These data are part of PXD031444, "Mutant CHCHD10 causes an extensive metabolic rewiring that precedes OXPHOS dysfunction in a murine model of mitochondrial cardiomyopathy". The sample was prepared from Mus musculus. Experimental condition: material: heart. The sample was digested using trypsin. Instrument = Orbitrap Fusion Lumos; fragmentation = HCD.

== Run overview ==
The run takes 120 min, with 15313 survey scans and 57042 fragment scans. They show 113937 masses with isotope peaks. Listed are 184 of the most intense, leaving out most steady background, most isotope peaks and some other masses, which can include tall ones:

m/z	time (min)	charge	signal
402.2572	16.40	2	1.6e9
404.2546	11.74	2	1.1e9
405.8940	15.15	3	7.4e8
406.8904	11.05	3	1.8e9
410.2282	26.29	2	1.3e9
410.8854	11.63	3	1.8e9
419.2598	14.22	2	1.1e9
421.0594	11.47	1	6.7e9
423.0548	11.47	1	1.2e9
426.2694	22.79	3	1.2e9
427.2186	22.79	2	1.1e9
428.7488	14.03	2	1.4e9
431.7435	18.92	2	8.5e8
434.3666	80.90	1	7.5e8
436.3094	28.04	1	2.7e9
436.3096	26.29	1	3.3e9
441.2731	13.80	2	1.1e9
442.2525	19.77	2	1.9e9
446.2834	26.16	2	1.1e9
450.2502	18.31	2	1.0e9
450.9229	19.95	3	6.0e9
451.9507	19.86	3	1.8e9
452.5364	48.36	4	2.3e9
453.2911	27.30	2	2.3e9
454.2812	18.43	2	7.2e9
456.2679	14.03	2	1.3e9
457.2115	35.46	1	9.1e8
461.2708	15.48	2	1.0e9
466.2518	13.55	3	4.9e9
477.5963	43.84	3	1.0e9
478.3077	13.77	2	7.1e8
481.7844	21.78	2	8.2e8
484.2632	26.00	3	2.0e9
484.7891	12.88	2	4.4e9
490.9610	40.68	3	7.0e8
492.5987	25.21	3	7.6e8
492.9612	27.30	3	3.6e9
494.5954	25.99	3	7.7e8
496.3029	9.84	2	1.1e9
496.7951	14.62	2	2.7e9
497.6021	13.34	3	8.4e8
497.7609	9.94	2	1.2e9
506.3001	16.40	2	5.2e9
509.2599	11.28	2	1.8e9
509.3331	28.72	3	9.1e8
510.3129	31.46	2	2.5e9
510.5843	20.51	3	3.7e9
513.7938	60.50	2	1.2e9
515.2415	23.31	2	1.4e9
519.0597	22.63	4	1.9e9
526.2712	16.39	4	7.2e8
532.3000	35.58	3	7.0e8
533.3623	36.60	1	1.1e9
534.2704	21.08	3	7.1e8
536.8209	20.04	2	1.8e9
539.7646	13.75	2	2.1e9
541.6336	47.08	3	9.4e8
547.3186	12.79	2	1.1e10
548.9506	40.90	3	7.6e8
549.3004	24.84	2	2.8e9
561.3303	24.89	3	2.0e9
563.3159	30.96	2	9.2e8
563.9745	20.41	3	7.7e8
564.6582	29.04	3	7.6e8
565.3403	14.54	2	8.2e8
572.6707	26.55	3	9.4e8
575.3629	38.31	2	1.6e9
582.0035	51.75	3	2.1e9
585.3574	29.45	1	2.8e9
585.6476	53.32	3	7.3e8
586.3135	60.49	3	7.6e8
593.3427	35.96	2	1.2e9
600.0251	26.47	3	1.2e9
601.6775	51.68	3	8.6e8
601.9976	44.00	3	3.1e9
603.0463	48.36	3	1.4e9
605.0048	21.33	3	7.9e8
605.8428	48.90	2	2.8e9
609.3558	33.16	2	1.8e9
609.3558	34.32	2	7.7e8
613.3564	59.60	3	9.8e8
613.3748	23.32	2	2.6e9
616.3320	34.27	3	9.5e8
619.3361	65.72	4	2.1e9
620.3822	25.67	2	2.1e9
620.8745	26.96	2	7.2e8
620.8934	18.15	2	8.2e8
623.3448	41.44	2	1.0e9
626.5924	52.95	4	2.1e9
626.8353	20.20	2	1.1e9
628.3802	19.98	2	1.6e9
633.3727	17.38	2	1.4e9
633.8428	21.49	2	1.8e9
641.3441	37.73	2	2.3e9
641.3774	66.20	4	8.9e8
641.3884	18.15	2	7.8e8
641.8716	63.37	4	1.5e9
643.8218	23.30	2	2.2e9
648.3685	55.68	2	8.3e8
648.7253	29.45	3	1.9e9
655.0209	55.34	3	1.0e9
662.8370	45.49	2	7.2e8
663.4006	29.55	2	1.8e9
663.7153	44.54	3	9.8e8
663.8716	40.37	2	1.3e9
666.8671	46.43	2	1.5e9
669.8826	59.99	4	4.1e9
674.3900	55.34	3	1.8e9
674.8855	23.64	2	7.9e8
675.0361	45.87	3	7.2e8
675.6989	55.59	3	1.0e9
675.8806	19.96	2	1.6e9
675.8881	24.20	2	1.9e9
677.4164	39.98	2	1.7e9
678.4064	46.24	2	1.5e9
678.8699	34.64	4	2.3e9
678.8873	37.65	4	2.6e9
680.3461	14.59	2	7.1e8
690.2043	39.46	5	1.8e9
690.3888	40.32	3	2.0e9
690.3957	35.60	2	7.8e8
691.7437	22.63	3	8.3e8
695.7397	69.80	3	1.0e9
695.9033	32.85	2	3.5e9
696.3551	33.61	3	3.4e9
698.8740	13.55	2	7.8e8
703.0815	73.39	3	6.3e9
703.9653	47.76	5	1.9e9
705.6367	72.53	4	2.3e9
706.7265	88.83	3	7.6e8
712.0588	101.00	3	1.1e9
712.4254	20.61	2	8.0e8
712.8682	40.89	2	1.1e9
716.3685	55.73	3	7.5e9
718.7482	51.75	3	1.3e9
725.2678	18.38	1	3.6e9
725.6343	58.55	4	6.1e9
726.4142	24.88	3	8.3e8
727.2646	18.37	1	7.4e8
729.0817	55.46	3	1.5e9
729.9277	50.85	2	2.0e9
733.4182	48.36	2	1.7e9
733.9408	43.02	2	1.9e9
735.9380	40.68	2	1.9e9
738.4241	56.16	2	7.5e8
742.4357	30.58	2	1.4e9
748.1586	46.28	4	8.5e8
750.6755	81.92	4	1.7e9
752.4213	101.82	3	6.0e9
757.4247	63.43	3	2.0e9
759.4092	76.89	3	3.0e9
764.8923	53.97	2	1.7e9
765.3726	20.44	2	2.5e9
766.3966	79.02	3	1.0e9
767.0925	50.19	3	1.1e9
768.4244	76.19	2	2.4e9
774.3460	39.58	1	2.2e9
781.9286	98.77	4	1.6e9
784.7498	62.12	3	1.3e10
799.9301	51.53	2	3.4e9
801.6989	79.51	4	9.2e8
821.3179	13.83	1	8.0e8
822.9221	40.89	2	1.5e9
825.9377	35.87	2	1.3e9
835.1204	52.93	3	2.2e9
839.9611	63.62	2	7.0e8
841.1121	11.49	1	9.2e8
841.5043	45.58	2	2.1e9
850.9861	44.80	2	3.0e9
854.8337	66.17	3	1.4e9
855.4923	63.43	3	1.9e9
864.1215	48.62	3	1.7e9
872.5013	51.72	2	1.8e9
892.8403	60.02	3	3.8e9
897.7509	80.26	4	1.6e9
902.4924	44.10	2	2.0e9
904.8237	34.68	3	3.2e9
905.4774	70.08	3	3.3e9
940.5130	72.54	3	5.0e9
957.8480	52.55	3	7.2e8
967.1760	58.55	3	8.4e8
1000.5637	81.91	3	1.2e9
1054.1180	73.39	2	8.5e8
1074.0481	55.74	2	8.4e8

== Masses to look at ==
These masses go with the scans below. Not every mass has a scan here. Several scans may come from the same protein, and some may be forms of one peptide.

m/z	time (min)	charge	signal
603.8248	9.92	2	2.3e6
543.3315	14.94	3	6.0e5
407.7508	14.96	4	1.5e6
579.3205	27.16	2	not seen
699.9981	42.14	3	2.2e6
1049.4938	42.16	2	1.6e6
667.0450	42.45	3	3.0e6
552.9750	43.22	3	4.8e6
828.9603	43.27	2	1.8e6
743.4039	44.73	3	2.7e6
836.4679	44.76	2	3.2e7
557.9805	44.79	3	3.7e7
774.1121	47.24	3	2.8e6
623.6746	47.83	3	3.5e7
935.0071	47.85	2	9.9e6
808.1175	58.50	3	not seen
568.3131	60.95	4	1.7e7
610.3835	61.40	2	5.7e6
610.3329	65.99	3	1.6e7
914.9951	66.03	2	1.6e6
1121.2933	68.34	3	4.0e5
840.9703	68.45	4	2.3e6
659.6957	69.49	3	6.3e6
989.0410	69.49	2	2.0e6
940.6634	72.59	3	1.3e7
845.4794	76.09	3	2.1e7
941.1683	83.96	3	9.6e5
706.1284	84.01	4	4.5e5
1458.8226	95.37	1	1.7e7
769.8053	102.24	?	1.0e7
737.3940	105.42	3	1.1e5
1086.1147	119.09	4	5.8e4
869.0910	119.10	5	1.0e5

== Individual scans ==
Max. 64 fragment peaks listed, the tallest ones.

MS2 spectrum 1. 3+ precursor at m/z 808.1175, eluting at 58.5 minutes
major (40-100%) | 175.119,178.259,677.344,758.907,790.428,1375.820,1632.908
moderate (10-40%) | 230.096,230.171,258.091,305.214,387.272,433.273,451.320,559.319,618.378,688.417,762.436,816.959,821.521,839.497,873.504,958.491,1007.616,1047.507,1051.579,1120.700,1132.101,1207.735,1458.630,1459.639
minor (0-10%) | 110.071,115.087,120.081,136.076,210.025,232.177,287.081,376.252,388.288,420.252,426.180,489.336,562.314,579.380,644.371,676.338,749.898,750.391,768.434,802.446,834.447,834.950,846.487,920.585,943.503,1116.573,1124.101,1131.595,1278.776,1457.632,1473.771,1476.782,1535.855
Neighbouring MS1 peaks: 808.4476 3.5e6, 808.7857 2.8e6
Matched peaks:
b_3: 677.344
b_4: 790.428
y_12: 1632.908
y_1: 175.119
y_10: 1375.820
y_12²⁺: 816.959
y_10²⁺: 688.417
int(PC(+57.02)): 258.091
y_6: 1007.616
b_1: 433.273
int(PC(+57.02)-CO): 230.096
intact tag: 305.214
y_8: 1207.735
b_6: 1047.507
y_13²⁺: 873.504
y_4: 821.521
y_7: 1120.700
a_4: 762.436
y_11: 1535.855
y_9: 1278.776
y_5: 920.585
y_11²⁺: 768.434
b_2: 562.314
p-NH3³⁺: 802.446
int(PC(+57.02)PA): 426.180
Candidate: (+304.21)-QEDIPC(+57.02)PASLSVVK(+304.21)DR, secure
Protein: Caveolae-associated protein 4 (Cavin4, A2AMM0)

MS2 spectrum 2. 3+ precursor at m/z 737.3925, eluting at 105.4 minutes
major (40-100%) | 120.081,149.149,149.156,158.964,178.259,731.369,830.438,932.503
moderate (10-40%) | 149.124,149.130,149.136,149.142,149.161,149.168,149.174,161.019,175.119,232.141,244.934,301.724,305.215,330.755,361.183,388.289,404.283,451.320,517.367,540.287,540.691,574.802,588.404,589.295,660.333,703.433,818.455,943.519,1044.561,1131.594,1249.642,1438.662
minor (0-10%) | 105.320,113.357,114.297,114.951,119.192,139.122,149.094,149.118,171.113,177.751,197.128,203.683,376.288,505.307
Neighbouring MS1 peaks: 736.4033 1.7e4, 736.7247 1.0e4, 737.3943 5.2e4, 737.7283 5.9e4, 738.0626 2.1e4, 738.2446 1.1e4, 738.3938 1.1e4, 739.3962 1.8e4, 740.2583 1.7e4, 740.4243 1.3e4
Matched peaks:
immonium F: 120.081
b_6: 932.503
y_8: 830.438
y_7: 731.369
y_6: 660.333
b_5: 818.455
b_3: 588.404
b_2: 517.367
intact tag: 305.215
y_11: 1131.594
b_1: 404.283
y_5: 589.295
y_3: 361.183
y_2: 232.141
b_4: 703.433
b_9-H2O: 1249.642
y_10: 1044.561
y_1: 175.119
y_9: 943.519
int(VA): 171.113
a_1: 376.288
Candidate: (+304.21)-VLADDNFSTIVAAVEEGR, secure
Protein: Sarcoplasmic/endoplasmic reticulum calcium ATPase 2 (Atp2a2, O55143) (or a close relative)

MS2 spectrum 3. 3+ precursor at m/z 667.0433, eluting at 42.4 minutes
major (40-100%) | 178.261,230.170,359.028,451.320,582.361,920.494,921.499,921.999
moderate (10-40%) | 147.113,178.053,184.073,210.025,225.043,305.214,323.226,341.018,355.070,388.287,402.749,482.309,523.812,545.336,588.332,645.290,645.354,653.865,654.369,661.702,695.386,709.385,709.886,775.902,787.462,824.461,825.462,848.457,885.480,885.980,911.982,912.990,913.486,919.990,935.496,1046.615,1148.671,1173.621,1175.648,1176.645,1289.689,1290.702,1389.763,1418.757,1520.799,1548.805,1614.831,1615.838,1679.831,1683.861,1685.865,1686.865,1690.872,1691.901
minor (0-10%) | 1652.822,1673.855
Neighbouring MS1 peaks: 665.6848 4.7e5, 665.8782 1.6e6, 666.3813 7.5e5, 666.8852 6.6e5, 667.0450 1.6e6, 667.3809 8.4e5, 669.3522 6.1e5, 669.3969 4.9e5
Matched peaks:
y_1: 451.320
y_2: 582.361
b_9²⁺ 13C: 709.886
b_9²⁺: 709.385
b_4-NH3: 787.462
b_7 13C: 1176.645
b_7: 1175.648
b_6: 1046.615
b_6²⁺: 523.812
intact tag: 305.214
b_8²⁺: 645.354
b_7²⁺: 588.332
a_10: 1520.799
b_4²⁺: 402.749
y_4 13C: 825.462
b_10: 1548.805
y_4: 824.461
b_2-NH3: 545.336
y_5-H2O: 935.496
Candidate: (+304.21)-TRLELEENQMK(+304.21), secure
Protein: ATP-binding cassette sub-family F member 2 (Abcf2, Q99LE6)

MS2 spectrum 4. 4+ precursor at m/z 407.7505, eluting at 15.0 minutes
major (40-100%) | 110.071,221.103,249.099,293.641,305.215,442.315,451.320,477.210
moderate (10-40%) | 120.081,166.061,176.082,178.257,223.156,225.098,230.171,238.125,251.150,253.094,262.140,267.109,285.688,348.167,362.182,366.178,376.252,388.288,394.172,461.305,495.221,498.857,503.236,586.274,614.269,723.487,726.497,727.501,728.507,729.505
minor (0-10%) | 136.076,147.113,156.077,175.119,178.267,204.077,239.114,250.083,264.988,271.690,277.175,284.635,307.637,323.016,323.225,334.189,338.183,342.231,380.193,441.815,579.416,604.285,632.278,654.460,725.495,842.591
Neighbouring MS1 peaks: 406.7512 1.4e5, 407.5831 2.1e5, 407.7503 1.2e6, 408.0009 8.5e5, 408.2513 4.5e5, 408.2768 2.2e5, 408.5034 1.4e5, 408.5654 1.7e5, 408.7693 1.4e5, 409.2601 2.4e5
Matched peaks:
immonium H: 110.071
b_2-H2O: 249.099
y_2²⁺: 442.315
y_1: 451.320
intact tag: 305.215
b_4-H2O: 477.210
int(HID): 366.178
b_2: 267.109
int(DH): 253.094
y_3²⁺: 498.857
b_5-H2O: 614.269
int(HI-CO): 223.156
int(DH-CO): 225.098
int(HI): 251.150
b_4: 495.221
b_3-H2O: 362.182
int(HIDH): 503.236
b_5-H2O²⁺: 307.637
b_3: 380.193
b_5: 632.278
a_2: 239.114
a_5: 604.285
Candidate: EHIDHIK(+304.21)K(+304.21), secure
Protein: Caveolae-associated protein 4 (Cavin4, A2AMM0)

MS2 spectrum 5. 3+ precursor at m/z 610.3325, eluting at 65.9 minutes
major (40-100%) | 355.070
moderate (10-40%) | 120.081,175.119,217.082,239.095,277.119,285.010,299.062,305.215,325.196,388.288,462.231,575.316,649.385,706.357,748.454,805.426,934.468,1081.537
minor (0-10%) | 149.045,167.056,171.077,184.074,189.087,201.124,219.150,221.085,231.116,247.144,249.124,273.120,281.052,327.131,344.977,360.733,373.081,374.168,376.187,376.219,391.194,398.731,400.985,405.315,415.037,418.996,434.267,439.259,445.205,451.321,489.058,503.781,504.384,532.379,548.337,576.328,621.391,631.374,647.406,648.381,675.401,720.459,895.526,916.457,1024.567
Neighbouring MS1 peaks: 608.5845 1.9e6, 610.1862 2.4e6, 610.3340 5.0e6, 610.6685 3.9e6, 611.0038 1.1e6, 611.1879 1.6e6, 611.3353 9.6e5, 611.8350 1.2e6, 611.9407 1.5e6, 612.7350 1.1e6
Matched peaks:
b_3: 649.385
y_8: 934.468
y_6: 706.357
y_9: 1081.537
y_7: 805.426
y_5: 575.316
immonium F: 120.081
b_4: 748.454
y_1: 175.119
y_4: 462.231
b_3²⁺: 325.196
int(FE): 277.119
b_2: 217.082
intact tag: 305.215
int(FE-CO): 249.124
int(DK(+304.21)): 548.337
int(VFE): 376.187
a_4: 720.459
int(DK(+304.21)V): 647.406
a_2: 189.087
int(K(+304.21)V-CO): 504.384
int(K(+304.21)V): 532.379
y_8-H2O: 916.457
y_3: 391.194
int(VF-CO): 219.150
int(VF): 247.144
b_6: 1024.567
b_3-H2O: 631.374
b_6-H2O²⁺: 503.781
a_3: 621.391
b_5-H2O²⁺: 439.259
y_3-NH3: 374.168
y_2-NH3: 273.120
int(VM): 231.116
b_5: 895.526
y_4-NH3: 445.205
Candidate: TDK(+304.21)VFEVMLATDR, secure
Protein: Protein-L-isoaspartate(D-aspartate) O-methyltransferase (Pcmt1, P23506)

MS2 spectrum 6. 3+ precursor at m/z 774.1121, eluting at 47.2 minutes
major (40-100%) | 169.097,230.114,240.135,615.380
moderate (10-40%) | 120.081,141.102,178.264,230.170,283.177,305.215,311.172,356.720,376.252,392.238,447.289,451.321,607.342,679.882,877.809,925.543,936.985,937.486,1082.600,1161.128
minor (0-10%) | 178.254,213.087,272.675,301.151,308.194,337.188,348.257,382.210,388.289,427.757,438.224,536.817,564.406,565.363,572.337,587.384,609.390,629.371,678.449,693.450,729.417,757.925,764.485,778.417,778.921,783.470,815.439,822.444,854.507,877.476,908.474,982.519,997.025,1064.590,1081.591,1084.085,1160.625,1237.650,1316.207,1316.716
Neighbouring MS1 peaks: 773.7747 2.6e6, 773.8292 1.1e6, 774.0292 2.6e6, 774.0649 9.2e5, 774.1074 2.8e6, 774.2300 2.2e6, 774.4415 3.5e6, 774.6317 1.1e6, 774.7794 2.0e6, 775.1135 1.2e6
Matched peaks:
b_4: 615.380
b_2: 447.289
b_1: 376.252
intact tag: 305.215
a_4: 587.384
a_1: 348.257
b_19-NH3²⁺: 1064.590
Candidate: (+304.21)-AAPAPTHVRSPQPPPPAPAR with an M+1 precursor, outside chance
Protein: Neurosecretory protein VGF (Vgf, Q0VGU4), if the peptide is right

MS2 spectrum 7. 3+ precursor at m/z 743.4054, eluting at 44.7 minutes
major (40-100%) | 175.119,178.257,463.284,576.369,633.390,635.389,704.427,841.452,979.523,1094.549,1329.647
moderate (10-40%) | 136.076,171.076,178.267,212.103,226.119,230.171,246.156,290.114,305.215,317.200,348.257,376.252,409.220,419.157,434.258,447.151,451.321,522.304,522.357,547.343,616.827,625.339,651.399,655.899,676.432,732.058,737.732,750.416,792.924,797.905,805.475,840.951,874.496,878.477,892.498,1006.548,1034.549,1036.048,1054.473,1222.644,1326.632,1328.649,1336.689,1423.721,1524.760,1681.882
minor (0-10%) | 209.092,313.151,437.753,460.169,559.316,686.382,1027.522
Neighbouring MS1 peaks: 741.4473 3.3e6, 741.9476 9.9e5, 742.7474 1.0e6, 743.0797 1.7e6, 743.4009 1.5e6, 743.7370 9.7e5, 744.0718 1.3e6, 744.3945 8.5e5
Matched peaks:
y_8: 979.523
y_9: 1094.549
y_5: 635.389
y_1: 175.119
y_7: 878.477
y_4: 522.304
y_6: 750.416
y_3: 409.220
b_10²⁺: 625.339
p-NH3³⁺: 737.732
b_10-NH3²⁺: 616.827
intact tag: 305.215
y_2: 246.156
immonium Y: 136.076
int(DTQD): 460.169
b_9-NH3²⁺: 559.316
Candidate: ASIGATSNK(+304.21)DTQDILYAR, probable
Protein: Citramalyl-CoA lyase, mitochondrial (Clybl, Q8R4N0)

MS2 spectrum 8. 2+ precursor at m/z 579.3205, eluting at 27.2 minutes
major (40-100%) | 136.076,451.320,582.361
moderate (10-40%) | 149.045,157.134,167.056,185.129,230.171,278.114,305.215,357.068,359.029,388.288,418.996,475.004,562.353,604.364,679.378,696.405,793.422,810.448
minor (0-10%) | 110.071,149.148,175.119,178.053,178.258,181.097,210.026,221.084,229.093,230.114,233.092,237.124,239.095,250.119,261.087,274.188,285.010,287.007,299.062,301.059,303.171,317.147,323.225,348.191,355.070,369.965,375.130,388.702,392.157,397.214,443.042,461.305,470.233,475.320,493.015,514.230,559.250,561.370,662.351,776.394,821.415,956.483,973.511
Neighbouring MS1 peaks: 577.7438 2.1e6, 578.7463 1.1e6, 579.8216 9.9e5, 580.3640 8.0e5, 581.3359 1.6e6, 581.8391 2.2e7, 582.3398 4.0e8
Matched peaks:
y_1: 451.320
immonium Y: 136.076
y_2: 582.361
a_2: 157.134
y_3: 696.405
int(YN): 278.114
y_4: 810.448
b_2: 185.129
y_4-NH3: 793.422
intact tag: 305.215
y_3-NH3: 679.378
int(YNN): 392.157
y_5: 973.511
int(NN): 229.093
y_5-NH3: 956.483
int(YN-CO): 250.119
y_4-NH3²⁺: 397.214
b_5-NH3: 559.250
b_3: 348.191
Candidate: AIYNNMK(+304.21), secure
Protein: Sarcoplasmic/endoplasmic reticulum calcium ATPase 2 (Atp2a2, O55143) (or a close relative)

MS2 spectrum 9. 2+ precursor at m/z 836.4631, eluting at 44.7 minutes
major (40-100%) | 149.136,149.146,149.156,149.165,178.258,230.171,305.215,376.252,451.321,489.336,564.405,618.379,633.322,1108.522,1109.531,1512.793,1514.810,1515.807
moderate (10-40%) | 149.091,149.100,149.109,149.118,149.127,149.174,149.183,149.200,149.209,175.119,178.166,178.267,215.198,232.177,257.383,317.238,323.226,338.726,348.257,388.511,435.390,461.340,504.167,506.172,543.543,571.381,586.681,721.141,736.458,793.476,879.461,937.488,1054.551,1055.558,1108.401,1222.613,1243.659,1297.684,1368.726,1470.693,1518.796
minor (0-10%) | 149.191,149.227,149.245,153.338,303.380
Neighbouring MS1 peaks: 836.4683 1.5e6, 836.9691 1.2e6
Matched peaks:
b_1: 376.252
y_2: 564.405
b_8: 1108.522
intact tag: 305.215
b_3: 618.379
b_2: 489.336
y_1: 451.321
y_5: 793.476
a_1: 348.257
y_4: 736.458
a_2: 461.340
b_5: 879.461
y_7: 1054.551
Candidate: (+304.21)-ALETC(+57.02)GGDLK(+304.21), secure
Protein: Elongation factor Ts, mitochondrial (Tsfm, Q9CZR8)

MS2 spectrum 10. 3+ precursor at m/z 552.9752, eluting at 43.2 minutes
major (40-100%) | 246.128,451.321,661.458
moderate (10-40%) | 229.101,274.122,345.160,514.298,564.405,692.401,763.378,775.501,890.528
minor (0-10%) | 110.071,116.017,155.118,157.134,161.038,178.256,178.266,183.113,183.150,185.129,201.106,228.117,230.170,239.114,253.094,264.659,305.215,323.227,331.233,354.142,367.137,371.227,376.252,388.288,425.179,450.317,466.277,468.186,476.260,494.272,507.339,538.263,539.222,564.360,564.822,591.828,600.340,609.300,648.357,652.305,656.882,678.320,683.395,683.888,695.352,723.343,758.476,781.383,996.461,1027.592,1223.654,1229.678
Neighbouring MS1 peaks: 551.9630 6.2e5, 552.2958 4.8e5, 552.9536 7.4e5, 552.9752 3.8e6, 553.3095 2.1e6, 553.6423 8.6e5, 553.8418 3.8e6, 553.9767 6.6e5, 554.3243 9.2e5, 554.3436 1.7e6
Matched peaks:
a_2: 246.128
y_3: 661.458
y_1: 451.321
b_3: 345.160
b_2: 274.122
y_4: 775.501
y_5: 890.528
y_2: 564.405
y_6²⁺: 514.298
y_10²⁺: 692.401
immonium H: 110.071
int(HD): 253.094
b_9: 996.461
intact tag: 305.215
y_8²⁺: 600.340
int(LA): 185.129
y_9²⁺: 656.882
y_7²⁺: 564.822
int(TH): 239.114
int(ATHD): 425.179
int(HDN): 367.137
int(THD): 354.142
int(THDN): 468.186
y_3²⁺: 331.233
y_6: 1027.592
y_10-NH3²⁺: 683.888
int(LA-CO): 157.134
y_8-NH3²⁺: 591.828
y_10-H2O²⁺: 683.395
y_4-NH3: 758.476
Candidate: C(+57.02)LALATHDNPLK(+304.21), secure
Protein: Sarcoplasmic/endoplasmic reticulum calcium ATPase 2 (Atp2a2, O55143)

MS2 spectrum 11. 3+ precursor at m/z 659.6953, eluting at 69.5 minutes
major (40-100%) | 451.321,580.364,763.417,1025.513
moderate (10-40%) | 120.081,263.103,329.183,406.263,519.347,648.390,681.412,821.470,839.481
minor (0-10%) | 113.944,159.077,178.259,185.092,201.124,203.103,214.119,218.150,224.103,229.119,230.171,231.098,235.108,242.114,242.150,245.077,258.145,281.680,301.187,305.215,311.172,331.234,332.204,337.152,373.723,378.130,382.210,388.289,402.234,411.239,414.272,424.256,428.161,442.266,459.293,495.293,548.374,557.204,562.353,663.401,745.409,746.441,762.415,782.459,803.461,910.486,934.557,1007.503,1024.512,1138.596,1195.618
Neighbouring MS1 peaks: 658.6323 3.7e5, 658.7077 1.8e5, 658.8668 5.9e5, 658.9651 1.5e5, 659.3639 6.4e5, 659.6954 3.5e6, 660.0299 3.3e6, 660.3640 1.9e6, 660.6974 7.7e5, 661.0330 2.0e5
Matched peaks:
b_6: 1025.513
b_4: 763.417
y_1: 451.321
y_2: 580.364
immonium F: 120.081
y_3: 681.412
b_3: 648.390
b_2: 519.347
y_5: 839.481
y_5-H2O: 821.470
int(DF): 263.103
b_1: 406.263
y_4: 782.459
b_5: 910.486
b_7: 1138.596
int(TT-H2O): 185.092
y_5-H2O²⁺: 411.239
int(DFD): 378.130
b_8: 1195.618
y_2-H2O: 562.353
intact tag: 305.215
int(DL-CO): 201.124
int(DF-CO): 235.108
b_6-H2O: 1007.503
b_4-H2O: 745.409
int(TT): 203.103
y_2-H2O²⁺: 281.680
y_3-H2O²⁺: 332.204
y_6-H2O: 934.557
int(GT): 159.077
int(ED): 245.077
int(TE): 231.098
y_3-H2O: 663.401
int(DL): 229.119
Candidate: (+304.21)-TLEDFDLGTTEK(+304.21), secure
Protein: Citramalyl-CoA lyase, mitochondrial (Clybl, Q8R4N0)

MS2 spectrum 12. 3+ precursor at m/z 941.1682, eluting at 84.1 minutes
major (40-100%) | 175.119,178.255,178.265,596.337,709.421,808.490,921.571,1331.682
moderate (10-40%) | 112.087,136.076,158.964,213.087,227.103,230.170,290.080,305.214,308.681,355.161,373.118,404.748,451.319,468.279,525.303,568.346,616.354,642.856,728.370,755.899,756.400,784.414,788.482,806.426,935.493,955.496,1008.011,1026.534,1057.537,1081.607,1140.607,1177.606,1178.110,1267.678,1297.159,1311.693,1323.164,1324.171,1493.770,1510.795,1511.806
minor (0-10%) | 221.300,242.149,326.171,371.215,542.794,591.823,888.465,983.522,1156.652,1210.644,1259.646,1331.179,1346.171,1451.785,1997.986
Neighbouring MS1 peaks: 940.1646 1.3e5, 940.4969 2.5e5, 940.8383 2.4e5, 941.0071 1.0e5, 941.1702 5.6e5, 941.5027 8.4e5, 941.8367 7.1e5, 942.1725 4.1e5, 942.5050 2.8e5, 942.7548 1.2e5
Matched peaks:
b_4: 709.421
b_5: 808.490
y_1: 175.119
b_6: 921.571
b_3: 596.337
b_1: 468.279
y_9-NH3: 1026.534
y_13-NH3: 1493.770
y_14²⁺: 806.426
y_13²⁺ 13C: 756.400
int(PE): 227.103
b_9: 1311.693
int(PEQ): 355.161
intact tag: 305.214
y_11²⁺: 642.856
y_6-NH3: 728.370
int(C(+57.02)E): 290.080
b_7: 1081.607
y_13²⁺: 755.899
immonium R-NH3: 112.087
y_13 13C: 1511.806
y_13: 1510.795
p-NH3³⁺: 935.493
y_8-NH3: 955.496
y_21²⁺: 1177.606
immonium Y: 136.076
y_5: 616.354
a_3: 568.346
b_2: 525.303
y_5²⁺: 308.681
y_11-NH3: 1267.678
b_8: 1210.644
int(QI): 242.149
y_10: 1156.652
y_3-NH3: 371.215
Candidate: (+304.21)-YGALVIC(+57.02)ETPEQIANLEEVGRR, secure
Protein: Elongation factor Ts, mitochondrial (Tsfm, Q9CZR8)

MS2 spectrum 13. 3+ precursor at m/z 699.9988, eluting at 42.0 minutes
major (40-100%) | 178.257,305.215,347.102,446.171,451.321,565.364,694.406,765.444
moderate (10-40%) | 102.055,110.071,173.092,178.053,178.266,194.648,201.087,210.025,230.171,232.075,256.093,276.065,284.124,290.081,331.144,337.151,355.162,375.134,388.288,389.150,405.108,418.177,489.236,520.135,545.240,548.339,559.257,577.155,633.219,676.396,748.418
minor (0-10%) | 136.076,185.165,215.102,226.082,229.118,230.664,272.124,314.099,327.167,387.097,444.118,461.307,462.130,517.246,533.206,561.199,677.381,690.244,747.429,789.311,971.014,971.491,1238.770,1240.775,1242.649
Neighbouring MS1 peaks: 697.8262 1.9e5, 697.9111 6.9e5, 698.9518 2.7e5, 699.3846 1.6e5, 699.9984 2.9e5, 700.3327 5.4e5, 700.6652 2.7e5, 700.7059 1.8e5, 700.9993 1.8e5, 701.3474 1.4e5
Matched peaks:
y_2: 565.364
y_1: 451.321
y_4: 765.444
b_4: 446.171
y_3: 694.406
intact tag: 305.215
int(DC(+57.02)A): 347.102
int(C(+57.02)AV): 331.144
b_3: 375.134
b_5: 545.240
int(DC(+57.02)E): 405.108
y_3-H2O: 676.396
y_2-NH3: 548.339
int(LDC(+57.02)): 389.150
a_4: 418.177
immonium E: 102.055
y_4-NH3: 748.418
int(DC(+57.02)ED): 520.135
a_5: 517.246
y_3-NH3: 677.381
int(C(+57.02)EDG): 462.130
y_4-H2O: 747.429
int(DC(+57.02)E-H2O): 387.097
int(DGV): 272.124
b_2: 215.102
Candidate: VDC(+57.02)AVLDC(+57.02)EDGVAENK(+304.21), secure
Protein: Citramalyl-CoA lyase, mitochondrial (Clybl, Q8R4N0)

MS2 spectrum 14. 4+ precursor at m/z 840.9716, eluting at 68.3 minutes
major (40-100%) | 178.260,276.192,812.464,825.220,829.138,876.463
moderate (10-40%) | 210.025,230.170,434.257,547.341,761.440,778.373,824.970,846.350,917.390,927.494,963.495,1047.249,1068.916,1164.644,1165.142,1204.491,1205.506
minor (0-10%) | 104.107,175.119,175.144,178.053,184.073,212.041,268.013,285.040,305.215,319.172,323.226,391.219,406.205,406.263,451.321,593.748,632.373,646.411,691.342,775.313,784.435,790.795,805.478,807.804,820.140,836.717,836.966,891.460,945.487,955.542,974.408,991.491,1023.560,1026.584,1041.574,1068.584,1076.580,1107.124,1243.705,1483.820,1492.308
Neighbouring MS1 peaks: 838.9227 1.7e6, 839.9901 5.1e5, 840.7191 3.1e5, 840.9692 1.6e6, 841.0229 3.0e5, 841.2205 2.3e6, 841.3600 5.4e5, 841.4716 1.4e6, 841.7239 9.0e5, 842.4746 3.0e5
Matched peaks:
y_8-CH4SO: 812.464
p-CH4SO⁴⁺ 13C: 825.220
b_5: 876.463
b_14³⁺: 829.138
p-CH4SO⁴⁺: 824.970
b_1: 434.257
b_2: 547.341
b_6: 963.495
y_9-CH4SO: 927.494
b_4: 761.440
y_4: 406.205
intact tag: 305.215
y_1: 175.119
y_9: 991.491
p-NH3⁴⁺: 836.717
b_3: 646.411
y_3: 319.172
b_6-H2O: 945.487
b_13³⁺: 790.795
y_6: 632.373
p-NH3⁴⁺ 13C: 836.966
y_13-H2O²⁺: 1026.584
b_7: 1076.580
a_1: 406.263
Candidate: (+304.21)-ELVDDSITNVK(+304.21)K(+304.21)DDPM(+15.99)LLSSGR, secure
Protein: Protein-L-isoaspartate(D-aspartate) O-methyltransferase (Pcmt1, P23506)

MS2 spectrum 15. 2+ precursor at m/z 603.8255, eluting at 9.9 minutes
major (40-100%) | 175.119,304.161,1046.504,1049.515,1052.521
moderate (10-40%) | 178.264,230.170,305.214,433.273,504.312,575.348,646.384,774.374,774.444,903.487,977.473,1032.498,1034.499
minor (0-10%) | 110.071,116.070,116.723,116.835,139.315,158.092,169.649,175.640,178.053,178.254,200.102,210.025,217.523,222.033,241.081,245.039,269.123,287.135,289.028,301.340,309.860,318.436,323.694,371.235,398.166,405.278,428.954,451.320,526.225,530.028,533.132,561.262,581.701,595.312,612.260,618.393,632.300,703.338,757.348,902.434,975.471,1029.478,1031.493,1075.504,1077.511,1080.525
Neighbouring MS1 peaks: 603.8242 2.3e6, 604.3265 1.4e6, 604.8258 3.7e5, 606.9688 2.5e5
Matched peaks:
y_1: 175.119
y_2: 304.161
b_4: 646.384
y_7: 774.374
b_3: 575.348
b_1: 433.273
b_6: 903.487
b_2: 504.312
intact tag: 305.214
b_5: 774.444
y_6: 703.338
y_1-NH3: 158.092
y_2-NH3: 287.135
y_4: 561.262
a_1: 405.278
p-NH3²⁺: 595.312
y_7-NH3: 757.348
y_5: 632.300
a_4: 618.393
Candidate: (+304.21)-QAAAQEER, secure
Protein: Neurosecretory protein VGF (Vgf, Q0VGU4)

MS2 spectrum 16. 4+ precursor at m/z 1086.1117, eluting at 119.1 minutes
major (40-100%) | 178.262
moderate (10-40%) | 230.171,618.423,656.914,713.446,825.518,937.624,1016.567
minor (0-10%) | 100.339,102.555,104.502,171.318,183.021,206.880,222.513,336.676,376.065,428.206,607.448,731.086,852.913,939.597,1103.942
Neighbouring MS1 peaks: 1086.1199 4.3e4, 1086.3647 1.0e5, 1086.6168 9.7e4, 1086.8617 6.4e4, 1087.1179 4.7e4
Matched peaks:
b_12²⁺: 1016.567
b_7²⁺: 713.446
b_3: 937.624
b_6²⁺: 656.914
y_6²⁺: 618.423
Candidate: (+304.21)-SK(+304.21)IVEFLQSFDEITAMTGDGVNDAPALK(+304.21)K(+304.21), uncertain
Protein: Sarcoplasmic/endoplasmic reticulum calcium ATPase 2 (Atp2a2, O55143), if the peptide is right

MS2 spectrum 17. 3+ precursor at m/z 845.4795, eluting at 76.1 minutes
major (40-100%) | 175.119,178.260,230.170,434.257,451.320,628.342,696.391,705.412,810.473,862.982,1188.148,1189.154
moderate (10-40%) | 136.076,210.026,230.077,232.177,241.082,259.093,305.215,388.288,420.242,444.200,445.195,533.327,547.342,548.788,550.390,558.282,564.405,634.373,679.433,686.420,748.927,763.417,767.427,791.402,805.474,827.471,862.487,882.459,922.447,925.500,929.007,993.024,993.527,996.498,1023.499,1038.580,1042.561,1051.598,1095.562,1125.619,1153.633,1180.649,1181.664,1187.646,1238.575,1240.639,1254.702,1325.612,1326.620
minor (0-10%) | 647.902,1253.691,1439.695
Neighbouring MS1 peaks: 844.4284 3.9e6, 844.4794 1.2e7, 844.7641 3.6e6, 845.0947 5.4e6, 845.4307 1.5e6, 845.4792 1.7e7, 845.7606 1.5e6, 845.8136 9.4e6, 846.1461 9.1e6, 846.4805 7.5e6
Matched peaks:
y_1: 451.320
y_4: 810.473
b_1: 434.257
b_10²⁺: 862.982
b_7²⁺: 705.412
y_2: 550.390
b_4: 763.417
intact tag: 305.215
b_5: 862.487
b_12²⁺ 13C: 993.527
b_2: 547.342
y_7: 1125.619
y_5: 925.500
y_3: 679.433
b_12²⁺: 993.024
b_8²⁺: 748.927
y_8: 1240.639
b_3: 634.373
b_13²⁺: 1042.561
y_6: 1038.580
b_9²⁺: 805.474
b_6²⁺: 647.902
Candidate: (+304.21)-ELSEVK(+304.21)DSLDMEVK(+304.21), secure
Protein: Endophilin-A1 (Sh3gl2, Q62420)

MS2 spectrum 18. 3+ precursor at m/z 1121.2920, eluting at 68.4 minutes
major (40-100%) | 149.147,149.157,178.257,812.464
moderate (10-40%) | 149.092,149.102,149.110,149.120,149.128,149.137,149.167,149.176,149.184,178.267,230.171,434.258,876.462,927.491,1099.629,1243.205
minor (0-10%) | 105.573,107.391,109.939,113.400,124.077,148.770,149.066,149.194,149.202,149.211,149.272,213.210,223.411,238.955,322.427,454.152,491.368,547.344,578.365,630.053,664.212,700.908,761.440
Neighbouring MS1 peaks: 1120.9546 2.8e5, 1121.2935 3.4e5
Matched peaks:
y_8-CH4SO: 812.464
b_5: 876.462
p-CH4SO³⁺: 1099.629
y_9-CH4SO: 927.491
b_1: 434.258
b_14²⁺: 1243.205
b_2: 547.344
b_4: 761.440
Candidate: (+304.21)-ELVDDSITNVK(+304.21)K(+304.21)DDPM(+15.99)LLSSGR with an M+1 precursor, uncertain; alternatively (+304.21)-ELVDDSITNVK(+304.21)K(+304.21)DDP(+15.99)MLLSSGR with an M+1 precursor, outside chance
Protein: Protein-L-isoaspartate(D-aspartate) O-methyltransferase (Pcmt1, P23506), if the peptide is right

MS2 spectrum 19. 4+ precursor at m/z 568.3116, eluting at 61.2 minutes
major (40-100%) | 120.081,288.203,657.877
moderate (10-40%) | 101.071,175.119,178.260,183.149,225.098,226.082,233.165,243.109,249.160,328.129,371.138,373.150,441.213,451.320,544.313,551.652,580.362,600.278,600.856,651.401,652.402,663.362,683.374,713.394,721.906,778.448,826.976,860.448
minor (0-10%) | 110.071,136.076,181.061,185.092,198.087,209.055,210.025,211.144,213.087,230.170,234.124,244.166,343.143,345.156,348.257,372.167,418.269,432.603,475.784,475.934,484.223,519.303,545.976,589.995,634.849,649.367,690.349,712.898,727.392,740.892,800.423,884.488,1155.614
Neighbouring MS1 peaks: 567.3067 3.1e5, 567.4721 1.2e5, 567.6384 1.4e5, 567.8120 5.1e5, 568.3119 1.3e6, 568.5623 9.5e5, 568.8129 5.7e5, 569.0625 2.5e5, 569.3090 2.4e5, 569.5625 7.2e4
Matched peaks:
y_2: 288.203
immonium F: 120.081
y_8²⁺: 657.877
y_9²⁺: 721.906
b_5-H2O: 600.278
y_6²⁺: 544.313
y_9-NH3²⁺: 713.394
y_11³⁺: 551.652
y_11²⁺: 826.976
y_10²⁺: 778.448
int(PL-CO): 183.149
b_3-NH3: 373.150
y_7²⁺: 600.856
b_2-H2O: 225.098
y_1: 175.119
b_2-NH3: 226.082
b_2: 243.109
int(DK(+304.21)D): 663.362
a_1: 101.071
y_9-H2O²⁺: 712.898
y_5²⁺: 475.784
int(DP-CO): 185.092
int(DP): 213.087
y_12²⁺: 884.488
b_3-H2O: 372.167
int(HDK(+304.21)D): 800.423
y_12³⁺: 589.995
int(PL): 211.144
immonium H: 110.071
y_10³⁺: 519.303
y_8-NH3²⁺: 649.367
y_4²⁺: 418.269
Candidate: QNFIDPLQNLHDK(+304.21)DLR, secure
Protein: Endophilin-A1 (Sh3gl2, Q62420)

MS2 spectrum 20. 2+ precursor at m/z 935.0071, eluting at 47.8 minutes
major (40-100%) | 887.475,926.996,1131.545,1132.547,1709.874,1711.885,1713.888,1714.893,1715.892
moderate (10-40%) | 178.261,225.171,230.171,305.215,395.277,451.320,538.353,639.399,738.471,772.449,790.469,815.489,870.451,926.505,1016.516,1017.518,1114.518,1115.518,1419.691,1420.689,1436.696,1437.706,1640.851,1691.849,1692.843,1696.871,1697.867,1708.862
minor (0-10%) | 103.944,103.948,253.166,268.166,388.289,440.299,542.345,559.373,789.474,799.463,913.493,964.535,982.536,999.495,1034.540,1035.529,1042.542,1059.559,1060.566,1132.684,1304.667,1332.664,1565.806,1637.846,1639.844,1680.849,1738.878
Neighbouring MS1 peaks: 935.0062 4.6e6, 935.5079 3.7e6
Matched peaks:
b_10 13C: 1132.547
b_8: 887.475
b_10: 1131.545
b_10-NH3 13C: 1115.518
b_10-NH3: 1114.518
b_8-NH3: 870.451
y_4: 738.471
y_2: 538.353
y_1: 451.320
intact tag: 305.215
y_3: 639.399
b_9: 1016.516
b_7: 772.449
y_6: 982.536
b_2-NH3: 253.166
b_4: 440.299
b_9-NH3: 999.495
y_6-H2O: 964.535
Candidate: RIGIFGQDEDVTSK(+304.21), secure
Protein: Sarcoplasmic/endoplasmic reticulum calcium ATPase 2 (Atp2a2, O55143)

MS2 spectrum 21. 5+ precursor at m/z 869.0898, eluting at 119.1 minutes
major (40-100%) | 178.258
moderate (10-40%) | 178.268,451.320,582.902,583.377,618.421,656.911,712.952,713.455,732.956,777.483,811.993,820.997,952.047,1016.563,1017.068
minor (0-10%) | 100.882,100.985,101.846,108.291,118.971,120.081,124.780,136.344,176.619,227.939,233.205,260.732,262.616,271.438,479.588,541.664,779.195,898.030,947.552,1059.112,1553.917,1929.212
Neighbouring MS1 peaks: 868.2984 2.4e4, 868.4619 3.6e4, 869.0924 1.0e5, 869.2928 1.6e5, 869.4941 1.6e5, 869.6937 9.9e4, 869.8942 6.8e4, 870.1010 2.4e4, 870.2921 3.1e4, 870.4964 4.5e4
Matched peaks:
b_6²⁺: 656.911
b_8²⁺: 777.483
y_5²⁺: 582.902
b_12²⁺ 13C: 1017.068
b_5²⁺: 583.377
b_7²⁺: 713.455
b_11²⁺: 952.047
b_12²⁺: 1016.563
y_1: 451.320
y_6²⁺: 618.421
b_9-H2O²⁺: 811.993
y_8²⁺: 732.956
b_9²⁺: 820.997
immonium F: 120.081
y_13²⁺: 947.552
Candidate: (+304.21)-SK(+304.21)IVEFLQSFDEITAMTGDGVNDAPALK(+304.21)K(+304.21), probable
Protein: Sarcoplasmic/endoplasmic reticulum calcium ATPase 2 (Atp2a2, O55143)

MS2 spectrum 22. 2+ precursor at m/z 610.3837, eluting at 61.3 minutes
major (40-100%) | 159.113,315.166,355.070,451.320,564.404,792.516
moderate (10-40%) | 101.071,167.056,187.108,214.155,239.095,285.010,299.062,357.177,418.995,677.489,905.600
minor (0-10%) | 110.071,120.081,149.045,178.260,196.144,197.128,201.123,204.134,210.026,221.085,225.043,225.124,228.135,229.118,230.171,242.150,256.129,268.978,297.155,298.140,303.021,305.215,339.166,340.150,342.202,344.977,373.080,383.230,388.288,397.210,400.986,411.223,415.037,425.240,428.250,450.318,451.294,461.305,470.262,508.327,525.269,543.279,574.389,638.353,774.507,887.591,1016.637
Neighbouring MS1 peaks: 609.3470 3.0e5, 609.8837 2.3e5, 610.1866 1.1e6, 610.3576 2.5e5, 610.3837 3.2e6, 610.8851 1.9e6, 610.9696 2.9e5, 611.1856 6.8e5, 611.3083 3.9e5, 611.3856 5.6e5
Matched peaks:
y_1: 451.320
y_2: 564.404
y_4: 792.516
b_3: 315.166
a_2: 159.113
y_3: 677.489
b_2: 187.108
y_5: 905.600
immonium Q: 101.071
int(QID): 357.177
int(QI-CO): 214.155
y_6-H2O²⁺: 508.327
int(ID): 229.118
intact tag: 305.215
int(QI): 242.150
b_5: 543.279
int(VQ): 228.135
int(IDL): 342.202
int(ID-CO): 201.123
b_5-H2O: 525.269
b_4: 428.250
b_3-H2O: 297.155
y_6-NH3: 1016.637
int(QIDL): 470.262
b_3-NH3: 298.140
b_4-NH3: 411.223
y_4-H2O: 774.507
b_6-H2O: 638.353
y_5-H2O: 887.591
Candidate: SVQIDLLK(+304.21), secure
Protein: Caveolae-associated protein 4 (Cavin4, A2AMM0)

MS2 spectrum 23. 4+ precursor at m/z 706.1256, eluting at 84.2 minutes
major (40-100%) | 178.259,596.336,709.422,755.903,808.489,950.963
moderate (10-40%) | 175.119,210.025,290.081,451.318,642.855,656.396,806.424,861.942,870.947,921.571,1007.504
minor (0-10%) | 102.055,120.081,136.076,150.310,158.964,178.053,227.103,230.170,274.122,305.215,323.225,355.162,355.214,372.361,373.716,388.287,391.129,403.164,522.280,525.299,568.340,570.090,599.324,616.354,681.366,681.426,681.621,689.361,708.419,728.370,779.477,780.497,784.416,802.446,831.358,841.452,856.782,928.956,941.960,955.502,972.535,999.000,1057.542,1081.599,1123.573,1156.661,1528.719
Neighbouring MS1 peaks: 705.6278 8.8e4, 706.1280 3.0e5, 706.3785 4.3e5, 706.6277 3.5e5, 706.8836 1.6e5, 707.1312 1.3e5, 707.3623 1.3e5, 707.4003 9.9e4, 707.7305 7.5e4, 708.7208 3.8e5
Same neutral mass as scan 12, at another charge and at about the same time. Recurring here: that scan's b_5, b_6, b_7, y_1, y_5, y_11²⁺, y_13²⁺ and y_14²⁺.
Matched peaks:
b_4: 709.422
y_16²⁺: 950.963
y_13²⁺: 755.903
b_5: 808.489
b_3: 596.336
y_17²⁺: 1007.504
y_14²⁺: 806.424
y_15²⁺: 870.947
y_15-H2O²⁺: 861.942
y_11²⁺: 642.855
int(C(+57.02)E): 290.081
y_1: 175.119
b_6: 921.571
int(C(+57.02)ET): 391.129
int(PEQ): 355.162
b_2: 525.299
y_16-H2O²⁺: 941.960
y_17-NH3²⁺: 999.000
a_4: 681.426
a_3: 568.340
a_5: 780.497
y_6-NH3: 728.370
intact tag: 305.215
int(IC(+57.02)): 274.122
immonium Y: 136.076
y_8-NH3: 955.502
int(IC(+57.02)E): 403.164
y_5: 616.354
y_7-NH3: 841.452
y_9²⁺: 522.280
immonium E: 102.055
y_5-NH3: 599.324
b_7: 1081.599
int(PE): 227.103
Candidate: (+304.21)-YGALVIC(+57.02)ETPEQIANLEEVGRR, secure
Protein: Elongation factor Ts, mitochondrial (Tsfm, Q9CZR8)

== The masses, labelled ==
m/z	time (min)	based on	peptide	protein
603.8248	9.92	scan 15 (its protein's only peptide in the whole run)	(+304.21)-QAAAQEER	Vgf (rests on one peptide)
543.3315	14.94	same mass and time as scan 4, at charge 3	EHIDHIK(+304.21)K(+304.21)	Cavin4
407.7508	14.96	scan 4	EHIDHIK(+304.21)K(+304.21)	Cavin4
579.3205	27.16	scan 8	AIYNNMK(+304.21)	Atp2a2 (or a close relative)
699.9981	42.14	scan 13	VDC(+57.02)AVLDC(+57.02)EDGVAENK(+304.21)	Clybl
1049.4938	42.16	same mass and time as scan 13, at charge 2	VDC(+57.02)AVLDC(+57.02)EDGVAENK(+304.21)	Clybl
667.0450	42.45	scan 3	(+304.21)-TRLELEENQMK(+304.21)	Abcf2
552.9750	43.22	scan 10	C(+57.02)LALATHDNPLK(+304.21)	Atp2a2
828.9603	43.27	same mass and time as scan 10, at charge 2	C(+57.02)LALATHDNPLK(+304.21)	Atp2a2
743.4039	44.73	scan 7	ASIGATSNK(+304.21)DTQDILYAR	Clybl
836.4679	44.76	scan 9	(+304.21)-ALETC(+57.02)GGDLK(+304.21)	Tsfm
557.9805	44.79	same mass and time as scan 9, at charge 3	(+304.21)-ALETC(+57.02)GGDLK(+304.21)	Tsfm
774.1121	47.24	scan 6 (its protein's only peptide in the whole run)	(+304.21)-AAPAPTHVRSPQPPPPAPAR with an M+1 precursor (only a guess)	Vgf, if the peptide is right (rests on one peptide)
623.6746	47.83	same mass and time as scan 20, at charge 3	RIGIFGQDEDVTSK(+304.21)	Atp2a2
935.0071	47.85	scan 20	RIGIFGQDEDVTSK(+304.21)	Atp2a2
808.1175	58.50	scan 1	(+304.21)-QEDIPC(+57.02)PASLSVVK(+304.21)DR	Cavin4
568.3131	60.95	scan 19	QNFIDPLQNLHDK(+304.21)DLR	Sh3gl2
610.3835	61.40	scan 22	SVQIDLLK(+304.21)	Cavin4
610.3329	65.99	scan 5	TDK(+304.21)VFEVMLATDR	Pcmt1
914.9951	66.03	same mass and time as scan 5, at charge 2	TDK(+304.21)VFEVMLATDR	Pcmt1
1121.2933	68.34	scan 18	(+304.21)-ELVDDSITNVK(+304.21)K(+304.21)DDPM(+15.99)LLSSGR with an M+1 precursor (uncertain)	Pcmt1, if the peptide is right
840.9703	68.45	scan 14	(+304.21)-ELVDDSITNVK(+304.21)K(+304.21)DDPM(+15.99)LLSSGR	Pcmt1
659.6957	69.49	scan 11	(+304.21)-TLEDFDLGTTEK(+304.21)	Clybl
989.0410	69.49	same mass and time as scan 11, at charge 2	(+304.21)-TLEDFDLGTTEK(+304.21)	Clybl
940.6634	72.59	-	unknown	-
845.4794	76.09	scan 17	(+304.21)-ELSEVK(+304.21)DSLDMEVK(+304.21)	Sh3gl2
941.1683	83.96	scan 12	(+304.21)-YGALVIC(+57.02)ETPEQIANLEEVGRR	Tsfm
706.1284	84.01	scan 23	(+304.21)-YGALVIC(+57.02)ETPEQIANLEEVGRR	Tsfm
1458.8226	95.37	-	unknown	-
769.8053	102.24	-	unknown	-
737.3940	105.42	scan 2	(+304.21)-VLADDNFSTIVAAVEEGR	Atp2a2 (or a close relative)
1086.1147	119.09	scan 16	(+304.21)-SK(+304.21)IVEFLQSFDEITAMTGDGVNDAPALK(+304.21)K(+304.21) (uncertain)	Atp2a2, if the peptide is right
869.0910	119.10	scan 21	(+304.21)-SK(+304.21)IVEFLQSFDEITAMTGDGVNDAPALK(+304.21)K(+304.21)	Atp2a2

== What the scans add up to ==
- Scans 1, 4 and 22: 3 peptides of Caveolae-associated protein 4 (Cavin4, A2AMM0). These scans cover residues 67-74, 136-151 and 192-199 of its 362 residues.
- Scans 2, 8, 10, 20 and 21: 5 peptides of Sarcoplasmic/endoplasmic reticulum calcium ATPase 2 (Atp2a2, O55143). These scans cover residues 560-571, 637-650, 684-712 and 733-757 of its 1044 residues. 2 of the peptides could also come from a close relative. Scan 16 may belong here too.
- Scans 5 and 14: 2 peptides of Protein-L-isoaspartate(D-aspartate) O-methyltransferase (Pcmt1, P23506). These scans cover residues 25-37 and 114-135 of its 227 residues. Scan 18 may belong here too.
- Scans 7, 11 and 13: 3 peptides of Citramalyl-CoA lyase, mitochondrial (Clybl, Q8R4N0). These scans cover residues 65-80, 91-102 and 207-224 of its 338 residues.
- Scans 9, 12 and 23: 2 peptides of Elongation factor Ts, mitochondrial (Tsfm, Q9CZR8). These scans cover residues 66-75 and 233-254 of its 324 residues.
- Scans 17 and 19: 2 peptides of Endophilin-A1 (Sh3gl2, Q62420). These scans cover residues 123-152 of its 352 residues.